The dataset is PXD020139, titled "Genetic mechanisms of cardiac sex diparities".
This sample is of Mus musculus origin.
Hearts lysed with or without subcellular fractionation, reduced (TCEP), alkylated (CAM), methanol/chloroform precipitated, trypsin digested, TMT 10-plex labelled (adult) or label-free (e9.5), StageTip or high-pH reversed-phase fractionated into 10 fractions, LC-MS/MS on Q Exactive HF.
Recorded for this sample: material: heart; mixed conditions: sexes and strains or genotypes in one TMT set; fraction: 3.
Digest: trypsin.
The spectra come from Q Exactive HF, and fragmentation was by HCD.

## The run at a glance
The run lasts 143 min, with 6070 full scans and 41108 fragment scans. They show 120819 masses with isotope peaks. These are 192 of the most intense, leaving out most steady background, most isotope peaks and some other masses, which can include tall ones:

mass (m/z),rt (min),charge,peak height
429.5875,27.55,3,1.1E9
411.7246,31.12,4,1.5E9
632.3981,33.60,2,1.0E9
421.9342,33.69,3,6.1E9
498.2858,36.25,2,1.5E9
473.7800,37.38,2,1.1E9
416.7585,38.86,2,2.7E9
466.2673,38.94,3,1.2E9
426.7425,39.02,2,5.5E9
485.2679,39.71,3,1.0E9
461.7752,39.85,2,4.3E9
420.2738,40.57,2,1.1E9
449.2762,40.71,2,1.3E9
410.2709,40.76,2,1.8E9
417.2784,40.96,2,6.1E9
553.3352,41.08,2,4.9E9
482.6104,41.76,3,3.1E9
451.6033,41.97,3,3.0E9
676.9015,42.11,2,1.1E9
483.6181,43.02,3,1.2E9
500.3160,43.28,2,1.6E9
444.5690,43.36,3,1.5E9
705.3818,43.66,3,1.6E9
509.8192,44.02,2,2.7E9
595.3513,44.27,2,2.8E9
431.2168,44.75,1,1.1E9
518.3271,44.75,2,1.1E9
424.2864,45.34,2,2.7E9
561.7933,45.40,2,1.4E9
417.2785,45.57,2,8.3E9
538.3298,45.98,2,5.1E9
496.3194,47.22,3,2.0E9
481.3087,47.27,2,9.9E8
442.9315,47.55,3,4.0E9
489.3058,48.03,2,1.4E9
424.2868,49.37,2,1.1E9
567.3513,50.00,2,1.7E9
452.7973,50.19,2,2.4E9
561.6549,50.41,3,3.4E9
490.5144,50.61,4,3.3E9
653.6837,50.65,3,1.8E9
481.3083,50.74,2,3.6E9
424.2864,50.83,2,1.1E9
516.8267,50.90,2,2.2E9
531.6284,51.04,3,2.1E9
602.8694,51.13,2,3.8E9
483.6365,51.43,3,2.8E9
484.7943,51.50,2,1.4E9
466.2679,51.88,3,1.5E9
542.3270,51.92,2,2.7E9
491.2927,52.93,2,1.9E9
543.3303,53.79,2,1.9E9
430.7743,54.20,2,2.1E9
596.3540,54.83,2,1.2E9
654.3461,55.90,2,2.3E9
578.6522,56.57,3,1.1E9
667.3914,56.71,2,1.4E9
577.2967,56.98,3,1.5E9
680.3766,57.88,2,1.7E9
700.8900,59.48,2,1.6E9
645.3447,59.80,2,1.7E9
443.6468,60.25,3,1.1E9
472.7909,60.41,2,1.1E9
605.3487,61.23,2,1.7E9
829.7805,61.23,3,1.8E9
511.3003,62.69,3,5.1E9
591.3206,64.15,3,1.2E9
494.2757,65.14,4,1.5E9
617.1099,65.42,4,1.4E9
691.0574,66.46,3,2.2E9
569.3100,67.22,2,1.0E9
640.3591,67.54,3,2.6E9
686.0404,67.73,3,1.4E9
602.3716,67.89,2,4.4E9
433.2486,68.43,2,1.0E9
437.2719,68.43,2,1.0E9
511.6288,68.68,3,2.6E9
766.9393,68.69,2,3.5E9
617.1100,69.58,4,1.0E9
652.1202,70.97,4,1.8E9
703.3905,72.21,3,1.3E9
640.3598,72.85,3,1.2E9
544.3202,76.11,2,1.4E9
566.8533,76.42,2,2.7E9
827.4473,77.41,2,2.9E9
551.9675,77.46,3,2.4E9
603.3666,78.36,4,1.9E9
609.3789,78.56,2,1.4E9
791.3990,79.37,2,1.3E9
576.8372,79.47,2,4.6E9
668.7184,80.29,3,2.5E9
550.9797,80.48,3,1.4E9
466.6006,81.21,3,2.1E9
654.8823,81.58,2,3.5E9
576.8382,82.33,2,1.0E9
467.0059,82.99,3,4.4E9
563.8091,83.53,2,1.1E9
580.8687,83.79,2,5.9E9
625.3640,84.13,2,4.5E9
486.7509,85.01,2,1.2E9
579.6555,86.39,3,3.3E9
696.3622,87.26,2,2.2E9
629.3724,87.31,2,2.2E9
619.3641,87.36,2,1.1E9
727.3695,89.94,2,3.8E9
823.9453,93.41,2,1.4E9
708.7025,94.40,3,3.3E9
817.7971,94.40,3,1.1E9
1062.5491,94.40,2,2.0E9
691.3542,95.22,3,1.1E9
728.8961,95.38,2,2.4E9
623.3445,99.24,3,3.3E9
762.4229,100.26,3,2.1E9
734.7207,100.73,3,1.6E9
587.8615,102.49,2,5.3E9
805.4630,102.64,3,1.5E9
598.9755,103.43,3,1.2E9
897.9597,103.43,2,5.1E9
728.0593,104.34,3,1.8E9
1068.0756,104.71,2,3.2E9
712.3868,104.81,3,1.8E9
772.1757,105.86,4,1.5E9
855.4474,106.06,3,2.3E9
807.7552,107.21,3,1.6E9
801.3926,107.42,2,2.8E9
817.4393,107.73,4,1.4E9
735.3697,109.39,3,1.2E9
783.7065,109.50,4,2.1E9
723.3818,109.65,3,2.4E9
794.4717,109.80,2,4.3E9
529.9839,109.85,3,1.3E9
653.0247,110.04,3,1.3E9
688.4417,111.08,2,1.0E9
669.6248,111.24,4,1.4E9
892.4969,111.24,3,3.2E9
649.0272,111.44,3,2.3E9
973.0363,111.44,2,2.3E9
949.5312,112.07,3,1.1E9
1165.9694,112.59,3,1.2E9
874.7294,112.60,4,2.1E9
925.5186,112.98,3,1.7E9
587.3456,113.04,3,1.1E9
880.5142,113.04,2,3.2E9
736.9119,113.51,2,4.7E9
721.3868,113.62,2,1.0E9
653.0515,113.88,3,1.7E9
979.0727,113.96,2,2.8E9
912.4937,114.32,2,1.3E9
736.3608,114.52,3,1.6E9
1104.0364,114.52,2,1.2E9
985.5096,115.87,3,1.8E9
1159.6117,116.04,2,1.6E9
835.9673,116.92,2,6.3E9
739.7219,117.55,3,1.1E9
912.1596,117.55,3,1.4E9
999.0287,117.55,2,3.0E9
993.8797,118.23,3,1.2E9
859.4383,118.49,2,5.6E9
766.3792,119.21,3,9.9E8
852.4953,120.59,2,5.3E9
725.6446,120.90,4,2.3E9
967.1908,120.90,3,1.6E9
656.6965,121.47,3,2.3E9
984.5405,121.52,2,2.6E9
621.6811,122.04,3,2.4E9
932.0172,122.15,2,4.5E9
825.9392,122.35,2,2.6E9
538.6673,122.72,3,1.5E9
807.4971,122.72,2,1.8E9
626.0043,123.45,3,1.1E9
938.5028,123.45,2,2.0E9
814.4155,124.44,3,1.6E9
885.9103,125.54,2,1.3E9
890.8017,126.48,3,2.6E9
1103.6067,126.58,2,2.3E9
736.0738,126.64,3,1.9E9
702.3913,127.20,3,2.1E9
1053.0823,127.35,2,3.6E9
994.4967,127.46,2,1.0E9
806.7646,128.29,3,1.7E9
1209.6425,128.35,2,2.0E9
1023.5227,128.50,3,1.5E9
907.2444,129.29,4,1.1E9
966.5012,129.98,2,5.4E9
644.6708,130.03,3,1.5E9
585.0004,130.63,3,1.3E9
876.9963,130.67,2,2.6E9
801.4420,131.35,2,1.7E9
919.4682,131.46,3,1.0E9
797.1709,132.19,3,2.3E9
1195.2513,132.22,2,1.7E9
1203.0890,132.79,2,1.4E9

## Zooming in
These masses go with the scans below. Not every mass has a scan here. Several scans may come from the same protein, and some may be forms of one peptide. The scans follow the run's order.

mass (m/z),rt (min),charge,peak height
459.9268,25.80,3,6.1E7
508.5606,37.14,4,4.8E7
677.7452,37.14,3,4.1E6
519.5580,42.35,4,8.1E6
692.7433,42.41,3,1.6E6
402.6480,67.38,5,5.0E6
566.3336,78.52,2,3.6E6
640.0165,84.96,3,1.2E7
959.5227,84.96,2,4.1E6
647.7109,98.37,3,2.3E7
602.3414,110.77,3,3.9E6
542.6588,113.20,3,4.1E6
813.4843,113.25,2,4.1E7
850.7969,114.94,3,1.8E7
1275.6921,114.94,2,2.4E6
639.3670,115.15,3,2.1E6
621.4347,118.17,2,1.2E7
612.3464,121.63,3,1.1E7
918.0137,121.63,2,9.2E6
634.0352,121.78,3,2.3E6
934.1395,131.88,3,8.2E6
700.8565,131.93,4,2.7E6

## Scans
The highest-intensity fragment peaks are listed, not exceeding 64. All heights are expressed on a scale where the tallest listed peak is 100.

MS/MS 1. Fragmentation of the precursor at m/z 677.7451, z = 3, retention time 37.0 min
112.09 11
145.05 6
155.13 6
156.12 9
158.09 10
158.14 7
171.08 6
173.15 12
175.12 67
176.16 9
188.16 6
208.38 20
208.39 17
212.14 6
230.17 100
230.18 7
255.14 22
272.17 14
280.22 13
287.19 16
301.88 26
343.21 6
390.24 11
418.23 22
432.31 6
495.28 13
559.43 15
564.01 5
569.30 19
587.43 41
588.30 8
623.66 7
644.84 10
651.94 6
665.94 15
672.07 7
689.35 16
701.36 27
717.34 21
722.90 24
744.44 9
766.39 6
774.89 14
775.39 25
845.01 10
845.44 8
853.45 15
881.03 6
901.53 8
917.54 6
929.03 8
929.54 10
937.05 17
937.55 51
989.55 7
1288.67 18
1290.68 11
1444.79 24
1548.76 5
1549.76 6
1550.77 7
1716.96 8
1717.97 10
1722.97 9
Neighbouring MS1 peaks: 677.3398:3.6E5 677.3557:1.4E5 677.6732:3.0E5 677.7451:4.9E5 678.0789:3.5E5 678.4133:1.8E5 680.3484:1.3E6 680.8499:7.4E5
Sequence: (+229.16)-K(+229.16)PTSTK(+229.16)PSSSAPR (prob. 90%)
Source protein: Microtubule-associated protein 4 (Map4, P27546)
Annotated peaks: 230.17 [whole tag]; 175.12 [y1]; 587.43 [b1]; 701.36 [y7]; 1444.79 [y12]; 722.90 [y12 2+]; 255.14 [y2-NH3]; 559.43 [a1]; 665.94 [b6 2+]; 272.17 [y2]; 112.09 [imm R-NH3]; 158.09 [y1-NH3]; 845.01 [b10 2+]; 744.44 [int PTSTK(+229.16)]; 672.07 [precursor-NH3 3+]; 343.21 [y3]

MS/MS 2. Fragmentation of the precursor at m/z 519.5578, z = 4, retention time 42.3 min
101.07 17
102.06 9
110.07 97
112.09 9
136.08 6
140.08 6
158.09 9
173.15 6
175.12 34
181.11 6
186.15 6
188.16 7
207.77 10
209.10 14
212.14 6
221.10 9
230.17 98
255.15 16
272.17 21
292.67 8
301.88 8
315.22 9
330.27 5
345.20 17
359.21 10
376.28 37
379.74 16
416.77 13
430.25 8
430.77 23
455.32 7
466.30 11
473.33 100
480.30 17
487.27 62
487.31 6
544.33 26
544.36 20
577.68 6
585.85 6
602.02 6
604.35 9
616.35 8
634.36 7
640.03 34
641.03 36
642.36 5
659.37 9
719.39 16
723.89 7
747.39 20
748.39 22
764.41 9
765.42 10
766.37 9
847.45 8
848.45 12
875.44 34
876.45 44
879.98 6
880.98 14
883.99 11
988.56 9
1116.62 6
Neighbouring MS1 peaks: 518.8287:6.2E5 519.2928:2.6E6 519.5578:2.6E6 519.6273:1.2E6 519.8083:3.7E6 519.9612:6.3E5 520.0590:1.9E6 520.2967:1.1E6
Sequence: (+229.16)-DK(+229.16)GTVQTEEK(+229.16)PR (prob. 99%)
Source protein: Microtubule-associated protein 4 (Map4, P27546)
Annotated peaks: 230.17 [whole tag]; 175.12 [y1]; 544.33 [b6 2+]; 430.77 [b4 2+]; 272.17 [y2]; 480.30 [b5 2+]; 101.07 [imm Q]; 345.20 [b1]; 255.15 [y2-NH3]; 379.74 [y4 2+]; 158.09 [y1-NH3]; 112.09 [imm R-NH3]; 315.22 [y3 2+]; 102.06 [imm E]; 659.37 [b8 2+]; 988.56 [y6]; 616.35 [int EEK(+229.16)]; 723.89 [b9 2+]; 602.02 [b10 3+]; 585.85 [b7-H2O 2+]; 577.68 [y11 3+]; 1116.62 [y7]

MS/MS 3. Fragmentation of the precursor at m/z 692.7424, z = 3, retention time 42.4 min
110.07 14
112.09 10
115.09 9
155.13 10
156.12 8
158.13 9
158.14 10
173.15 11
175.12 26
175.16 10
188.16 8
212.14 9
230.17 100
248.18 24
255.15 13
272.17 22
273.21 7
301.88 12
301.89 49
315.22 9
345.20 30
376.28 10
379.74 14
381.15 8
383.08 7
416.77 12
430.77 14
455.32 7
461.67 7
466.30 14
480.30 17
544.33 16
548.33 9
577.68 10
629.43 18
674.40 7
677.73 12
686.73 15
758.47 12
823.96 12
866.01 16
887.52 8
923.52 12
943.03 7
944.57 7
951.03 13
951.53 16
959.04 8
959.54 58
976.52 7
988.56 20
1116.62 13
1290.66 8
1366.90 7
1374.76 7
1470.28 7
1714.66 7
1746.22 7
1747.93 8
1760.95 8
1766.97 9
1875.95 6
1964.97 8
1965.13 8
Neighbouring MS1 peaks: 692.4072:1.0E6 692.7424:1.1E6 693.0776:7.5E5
Sequence: (+229.16)-DK(+229.16)GTVQTEEK(+229.16)PR isolated at M+1 (prob. 99%)
Source protein: Microtubule-associated protein 4 (Map4, P27546)
Annotated peaks: 230.17 [whole tag]; 345.20 [b1]; 175.12 [y1]; 272.17 [y2]; 988.56 [y6]; 629.43 [y3]; 480.30 [b5 2+]; 866.01 [y11 2+]; 544.33 [b6 2+]; 686.73 [precursor-NH3 3+]; 430.77 [b4 2+]; 379.74 [y4 2+]; 1116.62 [y7]; 255.15 [y2-NH3]; 758.47 [y4]; 112.09 [imm R-NH3]; 577.68 [y11 3+]; 315.22 [y3 2+]; 887.52 [y5]

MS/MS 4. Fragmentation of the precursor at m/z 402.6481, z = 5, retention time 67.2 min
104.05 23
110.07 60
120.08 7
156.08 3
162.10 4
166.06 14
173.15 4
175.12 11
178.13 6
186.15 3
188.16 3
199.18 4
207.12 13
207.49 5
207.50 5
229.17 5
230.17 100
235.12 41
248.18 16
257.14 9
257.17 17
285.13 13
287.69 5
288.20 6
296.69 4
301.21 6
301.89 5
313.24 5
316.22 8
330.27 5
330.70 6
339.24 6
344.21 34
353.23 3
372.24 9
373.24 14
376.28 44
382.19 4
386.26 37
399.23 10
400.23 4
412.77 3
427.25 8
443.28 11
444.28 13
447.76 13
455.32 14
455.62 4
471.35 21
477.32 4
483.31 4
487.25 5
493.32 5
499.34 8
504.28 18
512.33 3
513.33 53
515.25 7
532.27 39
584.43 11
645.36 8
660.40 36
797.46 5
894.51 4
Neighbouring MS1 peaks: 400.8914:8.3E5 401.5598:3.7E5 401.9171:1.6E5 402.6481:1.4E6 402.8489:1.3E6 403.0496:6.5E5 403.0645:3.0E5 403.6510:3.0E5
Sequence: (+229.16)-NGMILK(+229.16)PHFHK(+229.16) (prob. 99%)
Source protein: Large ribosomal subunit protein eL13 (Rpl13, P47963)
Annotated peaks: 230.17 [whole tag]; 110.07 [imm H]; 513.33 [y2]; 376.28 [y1]; 235.12 [int PH]; 532.27 [b3]; 660.40 [y3]; 344.21 [b1]; 104.05 [imm M]; 471.35 [int LK(+229.16)]; 504.28 [a3]; 257.17 [y2 2+]; 373.24 [a2]; 455.32 [int K(+229.16)P]; 447.76 [y5 2+]; 207.12 [int PH-CO]; 285.13 [int HF]; 584.43 [int ILK(+229.16)]; 399.23 [y4 2+]; 257.14 [int HF-CO]; 645.36 [b4]; 316.22 [a1]; 120.08 [imm F]; 515.25 [b3-NH3]; 330.70 [y3 2+]; 797.46 [y4]; 493.32 [y8 3+]; 894.51 [y5]; 382.19 [int PHF]; 455.62 [y7 3+]

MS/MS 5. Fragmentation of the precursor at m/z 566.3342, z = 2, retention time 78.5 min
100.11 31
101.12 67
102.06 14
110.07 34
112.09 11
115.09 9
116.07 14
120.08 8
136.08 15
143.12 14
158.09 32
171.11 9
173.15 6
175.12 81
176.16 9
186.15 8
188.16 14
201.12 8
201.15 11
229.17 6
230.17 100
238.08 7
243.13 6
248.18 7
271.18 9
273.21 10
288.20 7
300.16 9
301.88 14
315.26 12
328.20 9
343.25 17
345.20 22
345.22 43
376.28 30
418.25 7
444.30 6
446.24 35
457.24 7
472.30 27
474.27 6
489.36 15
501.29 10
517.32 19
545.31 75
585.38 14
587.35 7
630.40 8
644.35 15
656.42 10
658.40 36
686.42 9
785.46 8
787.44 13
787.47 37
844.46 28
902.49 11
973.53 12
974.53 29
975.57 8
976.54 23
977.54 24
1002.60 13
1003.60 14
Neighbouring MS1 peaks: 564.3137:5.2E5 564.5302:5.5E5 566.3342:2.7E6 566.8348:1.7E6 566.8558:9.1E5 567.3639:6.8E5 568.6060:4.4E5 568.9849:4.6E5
Sequence: (+229.16)-DTVIEGLR (prob. 99%)
Source protein: 1-acyl-sn-glycerol-3-phosphate acyltransferase gamma (Agpat3, Q9D517)
Annotated peaks: 230.17 [whole tag]; 175.12 [y1]; 545.31 [b3]; 345.22 [y3]; 787.47 [y7]; 658.40 [b4]; 446.24 [b2]; 158.09 [y1-NH3]; 844.46 [b6]; 345.20 [b1]; 517.32 [a3]; 102.06 [imm E]; 787.44 [b5]; 112.09 [imm R-NH3]; 271.18 [y2-NH3]; 300.16 [int IEG]; 686.42 [y6]; 328.20 [y3-NH3]; 630.40 [a4]; 587.35 [y5]; 288.20 [y2]; 418.25 [a2]; 457.24 [y4-NH3]; 474.27 [y4]

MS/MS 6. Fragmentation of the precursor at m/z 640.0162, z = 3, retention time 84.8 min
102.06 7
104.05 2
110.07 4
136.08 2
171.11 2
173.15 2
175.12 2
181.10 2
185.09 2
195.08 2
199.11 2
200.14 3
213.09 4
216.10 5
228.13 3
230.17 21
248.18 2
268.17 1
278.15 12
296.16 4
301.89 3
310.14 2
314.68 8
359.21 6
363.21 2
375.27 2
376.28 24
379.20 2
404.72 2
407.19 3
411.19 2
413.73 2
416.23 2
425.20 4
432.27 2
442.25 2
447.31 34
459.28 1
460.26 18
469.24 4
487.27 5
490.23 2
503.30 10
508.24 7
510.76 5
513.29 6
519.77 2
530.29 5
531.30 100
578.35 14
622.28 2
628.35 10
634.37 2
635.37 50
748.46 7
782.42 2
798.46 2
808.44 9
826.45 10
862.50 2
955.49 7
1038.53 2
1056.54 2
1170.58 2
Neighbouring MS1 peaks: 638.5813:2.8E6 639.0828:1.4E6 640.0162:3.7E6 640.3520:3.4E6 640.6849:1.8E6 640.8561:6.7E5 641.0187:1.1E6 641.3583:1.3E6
Sequence: (+229.16)-ETAPPTETNLGMAK(+229.16) (prob. 99%)
Source protein: Microtubule-associated protein 4 (Map4, P27546)
Annotated peaks: 531.30 [b3]; 635.37 [y4]; 447.31 [y2]; 376.28 [y1]; 230.17 [whole tag]; 460.26 [b2]; 578.35 [y3]; 278.15 [int PPT-H2O]; 503.30 [a3]; 628.35 [b4]; 826.45 [b6]; 808.44 [b6-H2O]; 748.46 [y5]; 102.06 [imm E]; 955.49 [b7]; 359.21 [b1]; 513.29 [b3-H2O]; 216.10 [int TN]; 425.20 [int PPTE]; 296.16 [int PPT]; 228.13 [int NL]; 200.14 [int NL-CO]; 1038.53 [b8-H2O]; 181.10 [int PT-H2O]; 1170.58 [b9]; 432.27 [a2]; 104.05 [imm M]; 862.50 [y6]; 798.46 [a6]; 171.11 [int LG]; 442.25 [b2-H2O]; 1056.54 [b8]; 199.11 [int PT]

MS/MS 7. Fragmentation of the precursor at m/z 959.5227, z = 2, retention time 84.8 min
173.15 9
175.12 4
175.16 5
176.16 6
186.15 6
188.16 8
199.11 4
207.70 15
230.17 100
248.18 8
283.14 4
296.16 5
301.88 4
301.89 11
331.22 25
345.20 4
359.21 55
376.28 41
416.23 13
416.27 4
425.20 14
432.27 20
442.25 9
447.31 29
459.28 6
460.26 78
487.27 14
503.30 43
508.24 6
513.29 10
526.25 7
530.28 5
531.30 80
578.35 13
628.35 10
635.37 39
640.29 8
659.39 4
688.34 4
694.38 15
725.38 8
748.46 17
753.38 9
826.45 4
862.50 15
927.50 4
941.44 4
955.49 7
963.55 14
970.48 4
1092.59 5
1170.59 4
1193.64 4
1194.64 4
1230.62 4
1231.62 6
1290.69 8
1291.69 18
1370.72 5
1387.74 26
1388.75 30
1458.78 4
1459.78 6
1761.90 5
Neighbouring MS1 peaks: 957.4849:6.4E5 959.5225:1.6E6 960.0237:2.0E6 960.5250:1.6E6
The same neutral mass as scan 6, at another charge and at about the same time. The peaks in common include scan 6's b7, b9, y1, y2, y3, y4, y5 and y6.
Sequence: (+229.16)-ETAPPTETNLGMAK(+229.16) (prob. 99%)
Source protein: Microtubule-associated protein 4 (Map4, P27546)
Annotated peaks: 230.17 [whole tag]; 531.30 [b3]; 460.26 [b2]; 359.21 [b1]; 503.30 [a3]; 376.28 [y1]; 635.37 [y4]; 1388.75 [y11 isotope]; 447.31 [y2]; 1387.74 [y11]; 331.22 [a1]; 432.27 [a2]; 748.46 [y5]; 694.38 [y11 2+]; 862.50 [y6]; 425.20 [int PPTE]; 963.55 [y7]; 578.35 [y3]; 628.35 [b4]; 513.29 [b3-H2O]; 442.25 [b2-H2O]; 1290.69 [y10]; 640.29 [int PPTETN]; 955.49 [b7]; 526.25 [int PPTET]; 1459.78 [y12 isotope]; 1370.72 [y11-NH3]; 1092.59 [y8]; 296.16 [int PPT]; 1458.78 [y12]; 199.11 [int PT]; 1170.59 [b9]; 1194.64 [y9 isotope]; 826.45 [b6]; 927.50 [a7]; 1193.64 [y9]

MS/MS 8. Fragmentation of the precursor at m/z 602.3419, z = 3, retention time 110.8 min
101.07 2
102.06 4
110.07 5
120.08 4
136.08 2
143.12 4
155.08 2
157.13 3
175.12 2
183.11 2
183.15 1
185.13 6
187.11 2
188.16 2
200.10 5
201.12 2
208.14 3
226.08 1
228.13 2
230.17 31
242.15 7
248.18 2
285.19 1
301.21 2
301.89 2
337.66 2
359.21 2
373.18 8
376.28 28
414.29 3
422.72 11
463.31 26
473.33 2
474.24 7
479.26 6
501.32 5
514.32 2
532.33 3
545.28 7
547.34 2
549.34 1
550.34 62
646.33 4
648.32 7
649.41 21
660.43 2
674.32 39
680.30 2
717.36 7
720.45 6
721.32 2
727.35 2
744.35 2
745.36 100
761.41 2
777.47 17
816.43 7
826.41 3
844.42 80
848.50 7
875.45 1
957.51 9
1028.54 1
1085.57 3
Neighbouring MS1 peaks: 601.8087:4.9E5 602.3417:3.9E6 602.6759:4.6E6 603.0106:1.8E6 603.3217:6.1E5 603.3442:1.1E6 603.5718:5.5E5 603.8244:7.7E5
Sequence: (+229.16)-EDAEAVLAGAVSSK(+229.16) (prob. 99%)
Source protein: Mitochondrial coenzyme A transporter SLC25A42 (Slc25a42, Q8R0Y8)
Annotated peaks: 745.36 [b5]; 844.42 [b6]; 550.34 [y3]; 674.32 [b4]; 230.17 [whole tag]; 376.28 [y1]; 463.31 [y2]; 649.41 [y4]; 777.47 [y6]; 957.51 [b7]; 848.50 [y7]; 474.24 [b2]; 545.28 [b3]; 816.43 [a6]; 242.15 [int LAG]; 717.36 [a5]; 185.13 [int LA]; 720.45 [y5]; 200.10 [int AGA]; 102.06 [imm E]; 646.33 [a4]; 826.41 [b6-H2O]; 157.13 [int LA-CO]; 532.33 [y3-H2O]; 1085.57 [b9]; 187.11 [int VS]; 727.35 [b5-H2O]; 359.21 [b1]; 228.13 [int GAV]; 1028.54 [b8]

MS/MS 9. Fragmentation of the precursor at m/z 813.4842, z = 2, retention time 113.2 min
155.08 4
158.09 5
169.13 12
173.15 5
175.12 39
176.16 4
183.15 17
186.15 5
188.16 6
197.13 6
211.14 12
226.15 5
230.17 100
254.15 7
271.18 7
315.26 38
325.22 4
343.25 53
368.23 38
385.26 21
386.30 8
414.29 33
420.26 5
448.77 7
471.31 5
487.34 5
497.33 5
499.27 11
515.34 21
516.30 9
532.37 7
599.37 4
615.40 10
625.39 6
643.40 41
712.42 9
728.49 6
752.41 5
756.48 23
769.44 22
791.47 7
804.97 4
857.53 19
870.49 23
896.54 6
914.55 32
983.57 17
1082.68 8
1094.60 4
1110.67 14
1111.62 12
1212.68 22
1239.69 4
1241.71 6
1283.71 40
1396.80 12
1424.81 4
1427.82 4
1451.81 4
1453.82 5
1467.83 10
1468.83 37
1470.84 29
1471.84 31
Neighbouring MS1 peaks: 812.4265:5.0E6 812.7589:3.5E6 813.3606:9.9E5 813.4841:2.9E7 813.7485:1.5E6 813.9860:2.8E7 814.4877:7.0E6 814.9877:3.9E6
Sequence: (+229.16)-LATQLTGPVMPIR (prob. 99%)
Source protein: Large ribosomal subunit protein eL13 (Rpl13, P47963)
Annotated peaks: 230.17 [whole tag]; 343.25 [b1]; 643.40 [b4]; 1283.71 [y12]; 175.12 [y1]; 368.23 [y3-NH3]; 315.26 [a1]; 414.29 [b2]; 914.55 [b7]; 756.48 [b5]; 870.49 [y8]; 1212.68 [y11]; 769.44 [y7]; 515.34 [b3]; 385.26 [y3]; 857.53 [b6]; 183.15 [int PI-CO]; 983.57 [y9]; 1110.67 [b9]; 1111.62 [y10]; 211.14 [int PI]; 169.13 [int PV-CO]; 499.27 [y4-NH3]; 615.40 [a4]; 516.30 [y4]; 712.42 [y6]; 386.30 [a2]; 1082.68 [a9]; 271.18 [y2-NH3]; 254.15 [int GPV]; 728.49 [a5]; 625.39 [b4-H2O]; 896.54 [b7-H2O]; 1241.71 [b10]; 197.13 [int PV]; 752.41 [y7-NH3]; 497.33 [b3-H2O]; 487.34 [a3]; 158.09 [y1-NH3]; 155.08 [int GP]; 804.97 [precursor-NH3 2+]; 1094.60 [y10-NH3]

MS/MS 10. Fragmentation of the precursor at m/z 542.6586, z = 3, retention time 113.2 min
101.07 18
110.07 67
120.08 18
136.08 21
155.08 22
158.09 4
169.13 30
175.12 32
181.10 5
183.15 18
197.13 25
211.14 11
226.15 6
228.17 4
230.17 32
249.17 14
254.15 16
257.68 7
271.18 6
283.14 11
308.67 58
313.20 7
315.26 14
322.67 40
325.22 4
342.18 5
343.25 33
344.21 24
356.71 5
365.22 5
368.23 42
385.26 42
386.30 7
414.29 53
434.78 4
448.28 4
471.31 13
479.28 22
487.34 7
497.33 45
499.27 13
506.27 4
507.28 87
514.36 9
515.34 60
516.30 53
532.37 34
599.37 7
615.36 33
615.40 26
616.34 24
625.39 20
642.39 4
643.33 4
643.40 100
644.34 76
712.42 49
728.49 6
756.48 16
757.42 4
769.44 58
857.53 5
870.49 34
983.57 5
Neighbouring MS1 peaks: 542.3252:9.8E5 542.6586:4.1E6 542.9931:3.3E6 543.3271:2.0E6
Same neutral mass as scan 9, at another charge and at about the same time. Recurring here: that scan's b6, y1, y3, y4, y6, y7, y8 and y9.
Sequence: (+229.16)-LATQLTGPVMPIR (prob. 99%)
Source protein: Large ribosomal subunit protein eL13 (Rpl13, P47963)
Annotated peaks: 643.40 [b4]; 515.34 [b3]; 769.44 [y7]; 414.29 [b2]; 516.30 [y4]; 712.42 [y6]; 497.33 [b3-H2O]; 385.26 [y3]; 368.23 [y3-NH3]; 870.49 [y8]; 343.25 [b1]; 615.36 [y5]; 175.12 [y1]; 230.17 [whole tag]; 169.13 [int PV-CO]; 615.40 [a4]; 197.13 [int PV]; 155.08 [int GP]; 625.39 [b4-H2O]; 101.07 [imm Q]; 183.15 [int PI-CO]; 756.48 [b5]; 254.15 [int GPV]; 315.26 [a1]; 499.27 [y4-NH3]; 211.14 [int PI]; 487.34 [a3]; 386.30 [a2]; 271.18 [y2-NH3]; 728.49 [a5]; 983.57 [y9]; 342.18 [int MPI]; 356.71 [y6 2+]; 857.53 [b6]; 158.09 [y1-NH3]

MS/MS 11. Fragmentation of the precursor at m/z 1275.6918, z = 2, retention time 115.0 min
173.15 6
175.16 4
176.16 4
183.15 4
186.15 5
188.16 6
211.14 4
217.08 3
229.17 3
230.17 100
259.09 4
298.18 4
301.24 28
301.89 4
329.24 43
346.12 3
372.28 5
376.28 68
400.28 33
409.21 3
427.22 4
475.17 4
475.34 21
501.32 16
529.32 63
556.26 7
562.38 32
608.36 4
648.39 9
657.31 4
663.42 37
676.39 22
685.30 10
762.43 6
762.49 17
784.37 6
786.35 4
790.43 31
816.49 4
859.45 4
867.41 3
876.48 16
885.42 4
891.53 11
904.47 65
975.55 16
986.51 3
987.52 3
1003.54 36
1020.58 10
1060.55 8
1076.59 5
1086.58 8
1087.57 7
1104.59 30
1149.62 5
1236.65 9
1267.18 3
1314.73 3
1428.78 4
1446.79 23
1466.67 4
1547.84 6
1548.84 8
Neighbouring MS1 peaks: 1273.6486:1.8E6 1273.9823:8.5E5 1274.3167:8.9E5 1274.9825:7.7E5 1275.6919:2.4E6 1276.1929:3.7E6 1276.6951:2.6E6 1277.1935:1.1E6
Sequence: (+229.16)-VAEFNNVTPLSEEEVTSVK(+229.16) (prob. 99%)
Source protein: Microtubule-associated protein 4 (Map4, P27546)
Annotated peaks: 230.17 [whole tag]; 376.28 [y1]; 904.47 [b6]; 529.32 [b3]; 329.24 [b1]; 663.42 [y4]; 1003.54 [b7]; 400.28 [b2]; 562.38 [y3]; 790.43 [b5]; 1104.59 [b8]; 301.24 [a1]; 1446.79 [y11]; 676.39 [b4]; 475.34 [y2]; 762.49 [y5]; 876.48 [a6]; 975.55 [a7]; 501.32 [a3]; 891.53 [y6]; 685.30 [int PLSEEE]; 1020.58 [y7]; 1236.65 [y9]; 648.39 [a4]; 1548.84 [y12 isotope]; 1086.58 [b8-H2O]; 1087.57 [b8-NH3]; 556.26 [int PLSEE]; 1547.84 [y12]; 762.43 [a5]; 1149.62 [y8]; 372.28 [a2]; 1076.59 [a8]; 211.14 [int PL]; 183.15 [int PL-CO]; 427.22 [int PLSE]; 475.17 [int SEEE]; 259.09 [int EE]; 1428.78 [y11-H2O]; 298.18 [int VTP]; 346.12 [int SEE]; 1267.18 [precursor-NH3 2+]; 987.52 [b7-NH3 isotope]; 217.08 [int SE]; 986.51 [b7-NH3]; 1314.73 [b10]

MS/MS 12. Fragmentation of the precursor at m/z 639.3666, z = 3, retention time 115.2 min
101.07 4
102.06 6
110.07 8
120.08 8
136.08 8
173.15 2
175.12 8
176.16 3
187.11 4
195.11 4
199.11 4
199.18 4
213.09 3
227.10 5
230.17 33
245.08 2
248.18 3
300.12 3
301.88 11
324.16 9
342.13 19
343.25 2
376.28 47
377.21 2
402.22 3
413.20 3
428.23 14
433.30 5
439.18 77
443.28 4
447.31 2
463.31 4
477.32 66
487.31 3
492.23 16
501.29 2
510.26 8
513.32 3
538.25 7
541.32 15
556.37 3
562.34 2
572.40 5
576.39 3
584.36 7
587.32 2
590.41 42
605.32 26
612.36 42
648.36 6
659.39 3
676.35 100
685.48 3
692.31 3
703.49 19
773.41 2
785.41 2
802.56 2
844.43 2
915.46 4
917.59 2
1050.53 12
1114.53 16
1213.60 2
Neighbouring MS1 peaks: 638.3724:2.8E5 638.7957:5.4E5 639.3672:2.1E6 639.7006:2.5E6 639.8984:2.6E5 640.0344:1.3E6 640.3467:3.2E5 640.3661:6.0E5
Sequence: (+229.16)-M(+15.99)DLAPPEDVLLTK(+229.16) (prob. 99%)
Source protein: Microtubule-associated protein 4 (Map4, P27546)
Annotated peaks: 676.35 [b4]; 439.18 [int PPED]; 477.32 [y2]; 376.28 [y1]; 590.41 [y3]; 612.36 [y9-NH3 2+]; 230.17 [whole tag]; 605.32 [b3]; 342.13 [int PED]; 703.49 [y4]; 1114.53 [b8]; 492.23 [b2]; 541.32 [b3-CH4SO]; 428.23 [b2-CH4SO]; 1050.53 [b8-CH4SO]; 324.16 [int PPE]; 538.25 [int PPEDV]; 648.36 [a4]; 102.06 [imm E]; 227.10 [int PE]; 572.40 [y3-H2O]; 199.11 [int PE-CO]; 195.11 [int PP]; 685.48 [y4-H2O]; 773.41 [b5]; 377.21 [b1]; 1213.60 [b9]; 802.56 [y5]; 917.59 [y6]; 245.08 [int ED]

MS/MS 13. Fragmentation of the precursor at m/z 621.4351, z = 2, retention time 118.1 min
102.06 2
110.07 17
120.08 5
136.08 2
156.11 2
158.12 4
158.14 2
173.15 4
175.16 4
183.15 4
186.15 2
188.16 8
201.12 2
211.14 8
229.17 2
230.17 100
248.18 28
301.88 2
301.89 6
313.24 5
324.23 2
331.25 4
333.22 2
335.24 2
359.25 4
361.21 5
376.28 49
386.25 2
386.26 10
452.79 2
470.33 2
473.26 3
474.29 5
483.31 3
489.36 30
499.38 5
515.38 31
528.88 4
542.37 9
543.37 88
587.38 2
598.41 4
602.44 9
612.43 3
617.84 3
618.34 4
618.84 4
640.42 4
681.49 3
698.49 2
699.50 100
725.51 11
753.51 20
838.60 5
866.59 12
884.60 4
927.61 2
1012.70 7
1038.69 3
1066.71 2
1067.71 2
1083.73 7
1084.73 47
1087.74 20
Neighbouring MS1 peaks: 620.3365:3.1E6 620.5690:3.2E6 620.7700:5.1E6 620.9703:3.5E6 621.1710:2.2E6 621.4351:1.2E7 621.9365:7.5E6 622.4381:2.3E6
Sequence: (+229.16)-LLSPILK(+229.16) (prob. 75%)
Source protein: Glycerol-3-phosphate acyltransferase 2, mitochondrial (Gpat2, Q14DK4), if the peptide is right
Annotated peaks: 230.17 [whole tag]; 699.50 [y4]; 543.37 [b3]; 376.28 [y1]; 515.38 [a3]; 489.36 [y2]; 753.51 [b5]; 866.59 [b6]; 725.51 [a5]; 602.44 [y3]; 211.14 [int PI]; 838.60 [a6]; 359.25 [y1-NH3]; 640.42 [b4]; 183.15 [int PI-CO]; 612.43 [precursor-H2O 2+]; 681.49 [y4-H2O]; 324.23 [int PIL]; 201.12 [int LS]

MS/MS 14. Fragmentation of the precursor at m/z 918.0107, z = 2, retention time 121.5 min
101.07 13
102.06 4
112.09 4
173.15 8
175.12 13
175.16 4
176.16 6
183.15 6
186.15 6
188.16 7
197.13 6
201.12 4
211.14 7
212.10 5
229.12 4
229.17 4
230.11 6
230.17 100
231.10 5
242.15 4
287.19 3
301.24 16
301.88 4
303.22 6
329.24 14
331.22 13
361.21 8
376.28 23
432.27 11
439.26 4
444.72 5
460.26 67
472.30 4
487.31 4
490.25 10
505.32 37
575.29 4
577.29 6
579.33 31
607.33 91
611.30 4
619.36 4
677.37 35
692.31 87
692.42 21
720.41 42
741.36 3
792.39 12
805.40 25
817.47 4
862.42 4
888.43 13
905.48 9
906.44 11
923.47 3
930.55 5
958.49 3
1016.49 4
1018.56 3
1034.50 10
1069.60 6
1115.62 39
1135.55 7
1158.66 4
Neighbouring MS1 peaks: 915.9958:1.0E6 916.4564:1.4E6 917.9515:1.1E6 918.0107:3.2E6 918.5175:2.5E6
Sequence: (+229.16)-TEFIPLLDGDEK(+229.16) (prob. 90%)
Source protein: Microtubule-associated protein 4 (Map4, P27546)
Annotated peaks: 230.17 [whole tag]; 607.33 [b3]; 460.26 [b2]; 720.41 [b4]; 1115.62 [y8]; 505.32 [y2]; 677.37 [y4]; 579.33 [a3]; 376.28 [y1]; 692.42 [a4]; 331.22 [b1]; 792.39 [y5]; 432.27 [a2]; 905.48 [y6]; 211.14 [int IP]; 303.22 [a1]; 183.15 [int IP-CO]; 930.55 [b6]; 611.30 [int PLLDGD]; 817.47 [b5]; 487.31 [y2-H2O]; 1158.66 [b8]; 439.26 [int PLLD]; 201.12 [int LD-CO]; 229.12 [int LD]; 102.06 [imm E]; 1018.56 [y7]

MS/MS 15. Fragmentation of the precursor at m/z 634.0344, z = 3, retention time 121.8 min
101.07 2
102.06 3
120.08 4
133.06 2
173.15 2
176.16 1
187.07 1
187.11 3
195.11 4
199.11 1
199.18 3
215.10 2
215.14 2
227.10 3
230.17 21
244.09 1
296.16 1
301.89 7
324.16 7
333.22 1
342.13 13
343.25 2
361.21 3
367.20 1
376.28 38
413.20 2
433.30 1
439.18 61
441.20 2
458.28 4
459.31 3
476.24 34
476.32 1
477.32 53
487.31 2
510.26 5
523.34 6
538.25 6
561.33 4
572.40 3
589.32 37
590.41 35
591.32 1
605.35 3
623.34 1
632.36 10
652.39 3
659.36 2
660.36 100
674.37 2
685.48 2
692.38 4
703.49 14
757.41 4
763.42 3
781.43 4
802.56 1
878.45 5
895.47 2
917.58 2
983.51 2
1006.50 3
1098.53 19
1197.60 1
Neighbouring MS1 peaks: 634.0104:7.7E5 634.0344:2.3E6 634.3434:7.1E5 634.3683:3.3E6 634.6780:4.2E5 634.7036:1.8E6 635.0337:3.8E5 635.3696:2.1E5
Against scan 12, this peptide measures about 16.00 Da lighter. Shared peaks include scan 12's y1, y2, y3, y4, y5 and y6. Shifted by that mass: that scan's b1 to 361.21, b2 to 476.24, b3 to 589.32, b4 to 660.36, b5 to 757.41.
Sequence: (+229.16)-MDLAPPEDVLLTK(+229.16) (prob. 99%)
Source protein: Microtubule-associated protein 4 (Map4, P27546)
Annotated peaks: 660.36 [b4]; 439.18 [int PPED]; 477.32 [y2]; 376.28 [y1]; 589.32 [b3]; 590.41 [y3]; 476.24 [b2]; 230.17 [whole tag]; 1098.53 [b8]; 703.49 [y4]; 342.13 [int PED]; 632.36 [a4]; 324.16 [int PPE]; 538.25 [int PPEDV]; 561.33 [a3]; 195.11 [int PP]; 757.41 [b5]; 572.40 [y3-H2O]; 361.21 [b1]; 187.11 [int DV-CO]; 227.10 [int PE]; 102.06 [imm E]; 459.31 [y2-H2O]; 215.14 [int LT]; 215.10 [int DV]; 917.58 [y6]; 441.20 [int PEDV]; 685.48 [y4-H2O]; 983.51 [b7]; 802.56 [y5]; 1197.60 [b9]; 199.11 [int PE-CO]; 333.22 [a1]

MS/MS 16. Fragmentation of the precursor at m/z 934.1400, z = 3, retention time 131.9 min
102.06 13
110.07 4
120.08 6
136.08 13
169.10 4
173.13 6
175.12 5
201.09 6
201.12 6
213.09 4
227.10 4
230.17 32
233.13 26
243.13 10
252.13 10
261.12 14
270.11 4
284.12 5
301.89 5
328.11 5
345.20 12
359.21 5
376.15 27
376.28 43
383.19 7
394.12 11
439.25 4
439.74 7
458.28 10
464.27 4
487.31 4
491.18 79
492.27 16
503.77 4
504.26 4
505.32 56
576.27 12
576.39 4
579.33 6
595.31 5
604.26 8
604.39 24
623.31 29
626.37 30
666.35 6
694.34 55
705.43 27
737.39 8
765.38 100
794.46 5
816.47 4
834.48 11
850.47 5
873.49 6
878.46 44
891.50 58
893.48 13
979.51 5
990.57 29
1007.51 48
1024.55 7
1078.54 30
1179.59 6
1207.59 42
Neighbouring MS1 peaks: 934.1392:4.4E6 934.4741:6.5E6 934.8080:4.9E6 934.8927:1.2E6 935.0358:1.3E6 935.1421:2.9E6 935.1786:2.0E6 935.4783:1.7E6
Sequence: (+229.16)-DFMAALEAEPYDDIVGETVEK(+229.16) (prob. 99%)
Source protein: Microtubule-associated protein 4 (Map4, P27546)
Annotated peaks: 765.38 [b5]; 491.18 [int PYDD]; 891.50 [y6]; 505.32 [y2]; 694.34 [b4]; 1007.51 [b7]; 878.46 [b6]; 376.28 [y1]; 1207.59 [b9]; 230.17 [whole tag]; 1078.54 [b8]; 990.57 [y7]; 623.31 [b3]; 705.43 [y4]; 376.15 [int PYD]; 233.13 [int PY-CO]; 604.39 [y3]; 492.27 [b2]; 261.12 [int PY]; 136.08 [imm Y]; 102.06 [imm E]; 345.20 [b1]; 834.48 [y5]; 394.12 [int YDD]; 243.13 [int LE]; 737.39 [a5]; 604.26 [int PYDDI]; 201.09 [int EA]; 873.49 [y6-H2O]; 201.12 [int TV]; 1179.59 [a9]; 173.13 [int TV-CO]; 666.35 [a4]; 120.08 [imm F]; 595.31 [a3]; 850.47 [a6]; 979.51 [a7]; 487.31 [y2-H2O]; 464.27 [a2]; 227.10 [int EP]; 816.47 [y5-H2O]

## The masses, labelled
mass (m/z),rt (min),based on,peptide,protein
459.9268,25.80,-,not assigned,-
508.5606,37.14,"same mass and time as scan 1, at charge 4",(+229.16)-K(+229.16)PTSTK(+229.16)PSSSAPR,Map4
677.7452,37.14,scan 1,(+229.16)-K(+229.16)PTSTK(+229.16)PSSSAPR,Map4
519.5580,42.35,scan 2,(+229.16)-DK(+229.16)GTVQTEEK(+229.16)PR,Map4
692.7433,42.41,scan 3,(+229.16)-DK(+229.16)GTVQTEEK(+229.16)PR isolated at M+1,Map4
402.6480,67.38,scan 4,(+229.16)-NGMILK(+229.16)PHFHK(+229.16),Rpl13
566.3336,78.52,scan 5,(+229.16)-DTVIEGLR,Agpat3
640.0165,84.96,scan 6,(+229.16)-ETAPPTETNLGMAK(+229.16),Map4
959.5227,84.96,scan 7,(+229.16)-ETAPPTETNLGMAK(+229.16),Map4
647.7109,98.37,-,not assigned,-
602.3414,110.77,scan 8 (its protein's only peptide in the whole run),(+229.16)-EDAEAVLAGAVSSK(+229.16),Slc25a42 (rests on one peptide)
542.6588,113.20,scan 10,(+229.16)-LATQLTGPVMPIR,Rpl13
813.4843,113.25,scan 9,(+229.16)-LATQLTGPVMPIR,Rpl13
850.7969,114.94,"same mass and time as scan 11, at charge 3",(+229.16)-VAEFNNVTPLSEEEVTSVK(+229.16),Map4
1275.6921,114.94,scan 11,(+229.16)-VAEFNNVTPLSEEEVTSVK(+229.16),Map4
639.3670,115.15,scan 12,(+229.16)-M(+15.99)DLAPPEDVLLTK(+229.16),Map4
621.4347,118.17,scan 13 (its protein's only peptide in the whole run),(+229.16)-LLSPILK(+229.16) (uncertain),"Gpat2, if the peptide is right (rests on one peptide)"
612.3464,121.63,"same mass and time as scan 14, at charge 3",(+229.16)-TEFIPLLDGDEK(+229.16),Map4
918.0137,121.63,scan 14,(+229.16)-TEFIPLLDGDEK(+229.16),Map4
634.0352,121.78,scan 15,(+229.16)-MDLAPPEDVLLTK(+229.16),Map4
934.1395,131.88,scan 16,(+229.16)-DFMAALEAEPYDDIVGETVEK(+229.16),Map4
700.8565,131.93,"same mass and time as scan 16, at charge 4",(+229.16)-DFMAALEAEPYDDIVGETVEK(+229.16),Map4

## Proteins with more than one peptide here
- Scans 1, 2, 3, 6, 7, 11, 12, 14, 15 and 16: 7 peptides of Microtubule-associated protein 4 (Map4, P27546). These scans cover residues 24-56, 357-369, 459-472, 496-514, 565-576 and 880-892 of its 1125 residues.
- Scans 4, 9 and 10: 2 peptides of Large ribosomal subunit protein eL13 (Rpl13, P47963). These scans cover residues 6-16 and 146-158 of its 211 residues.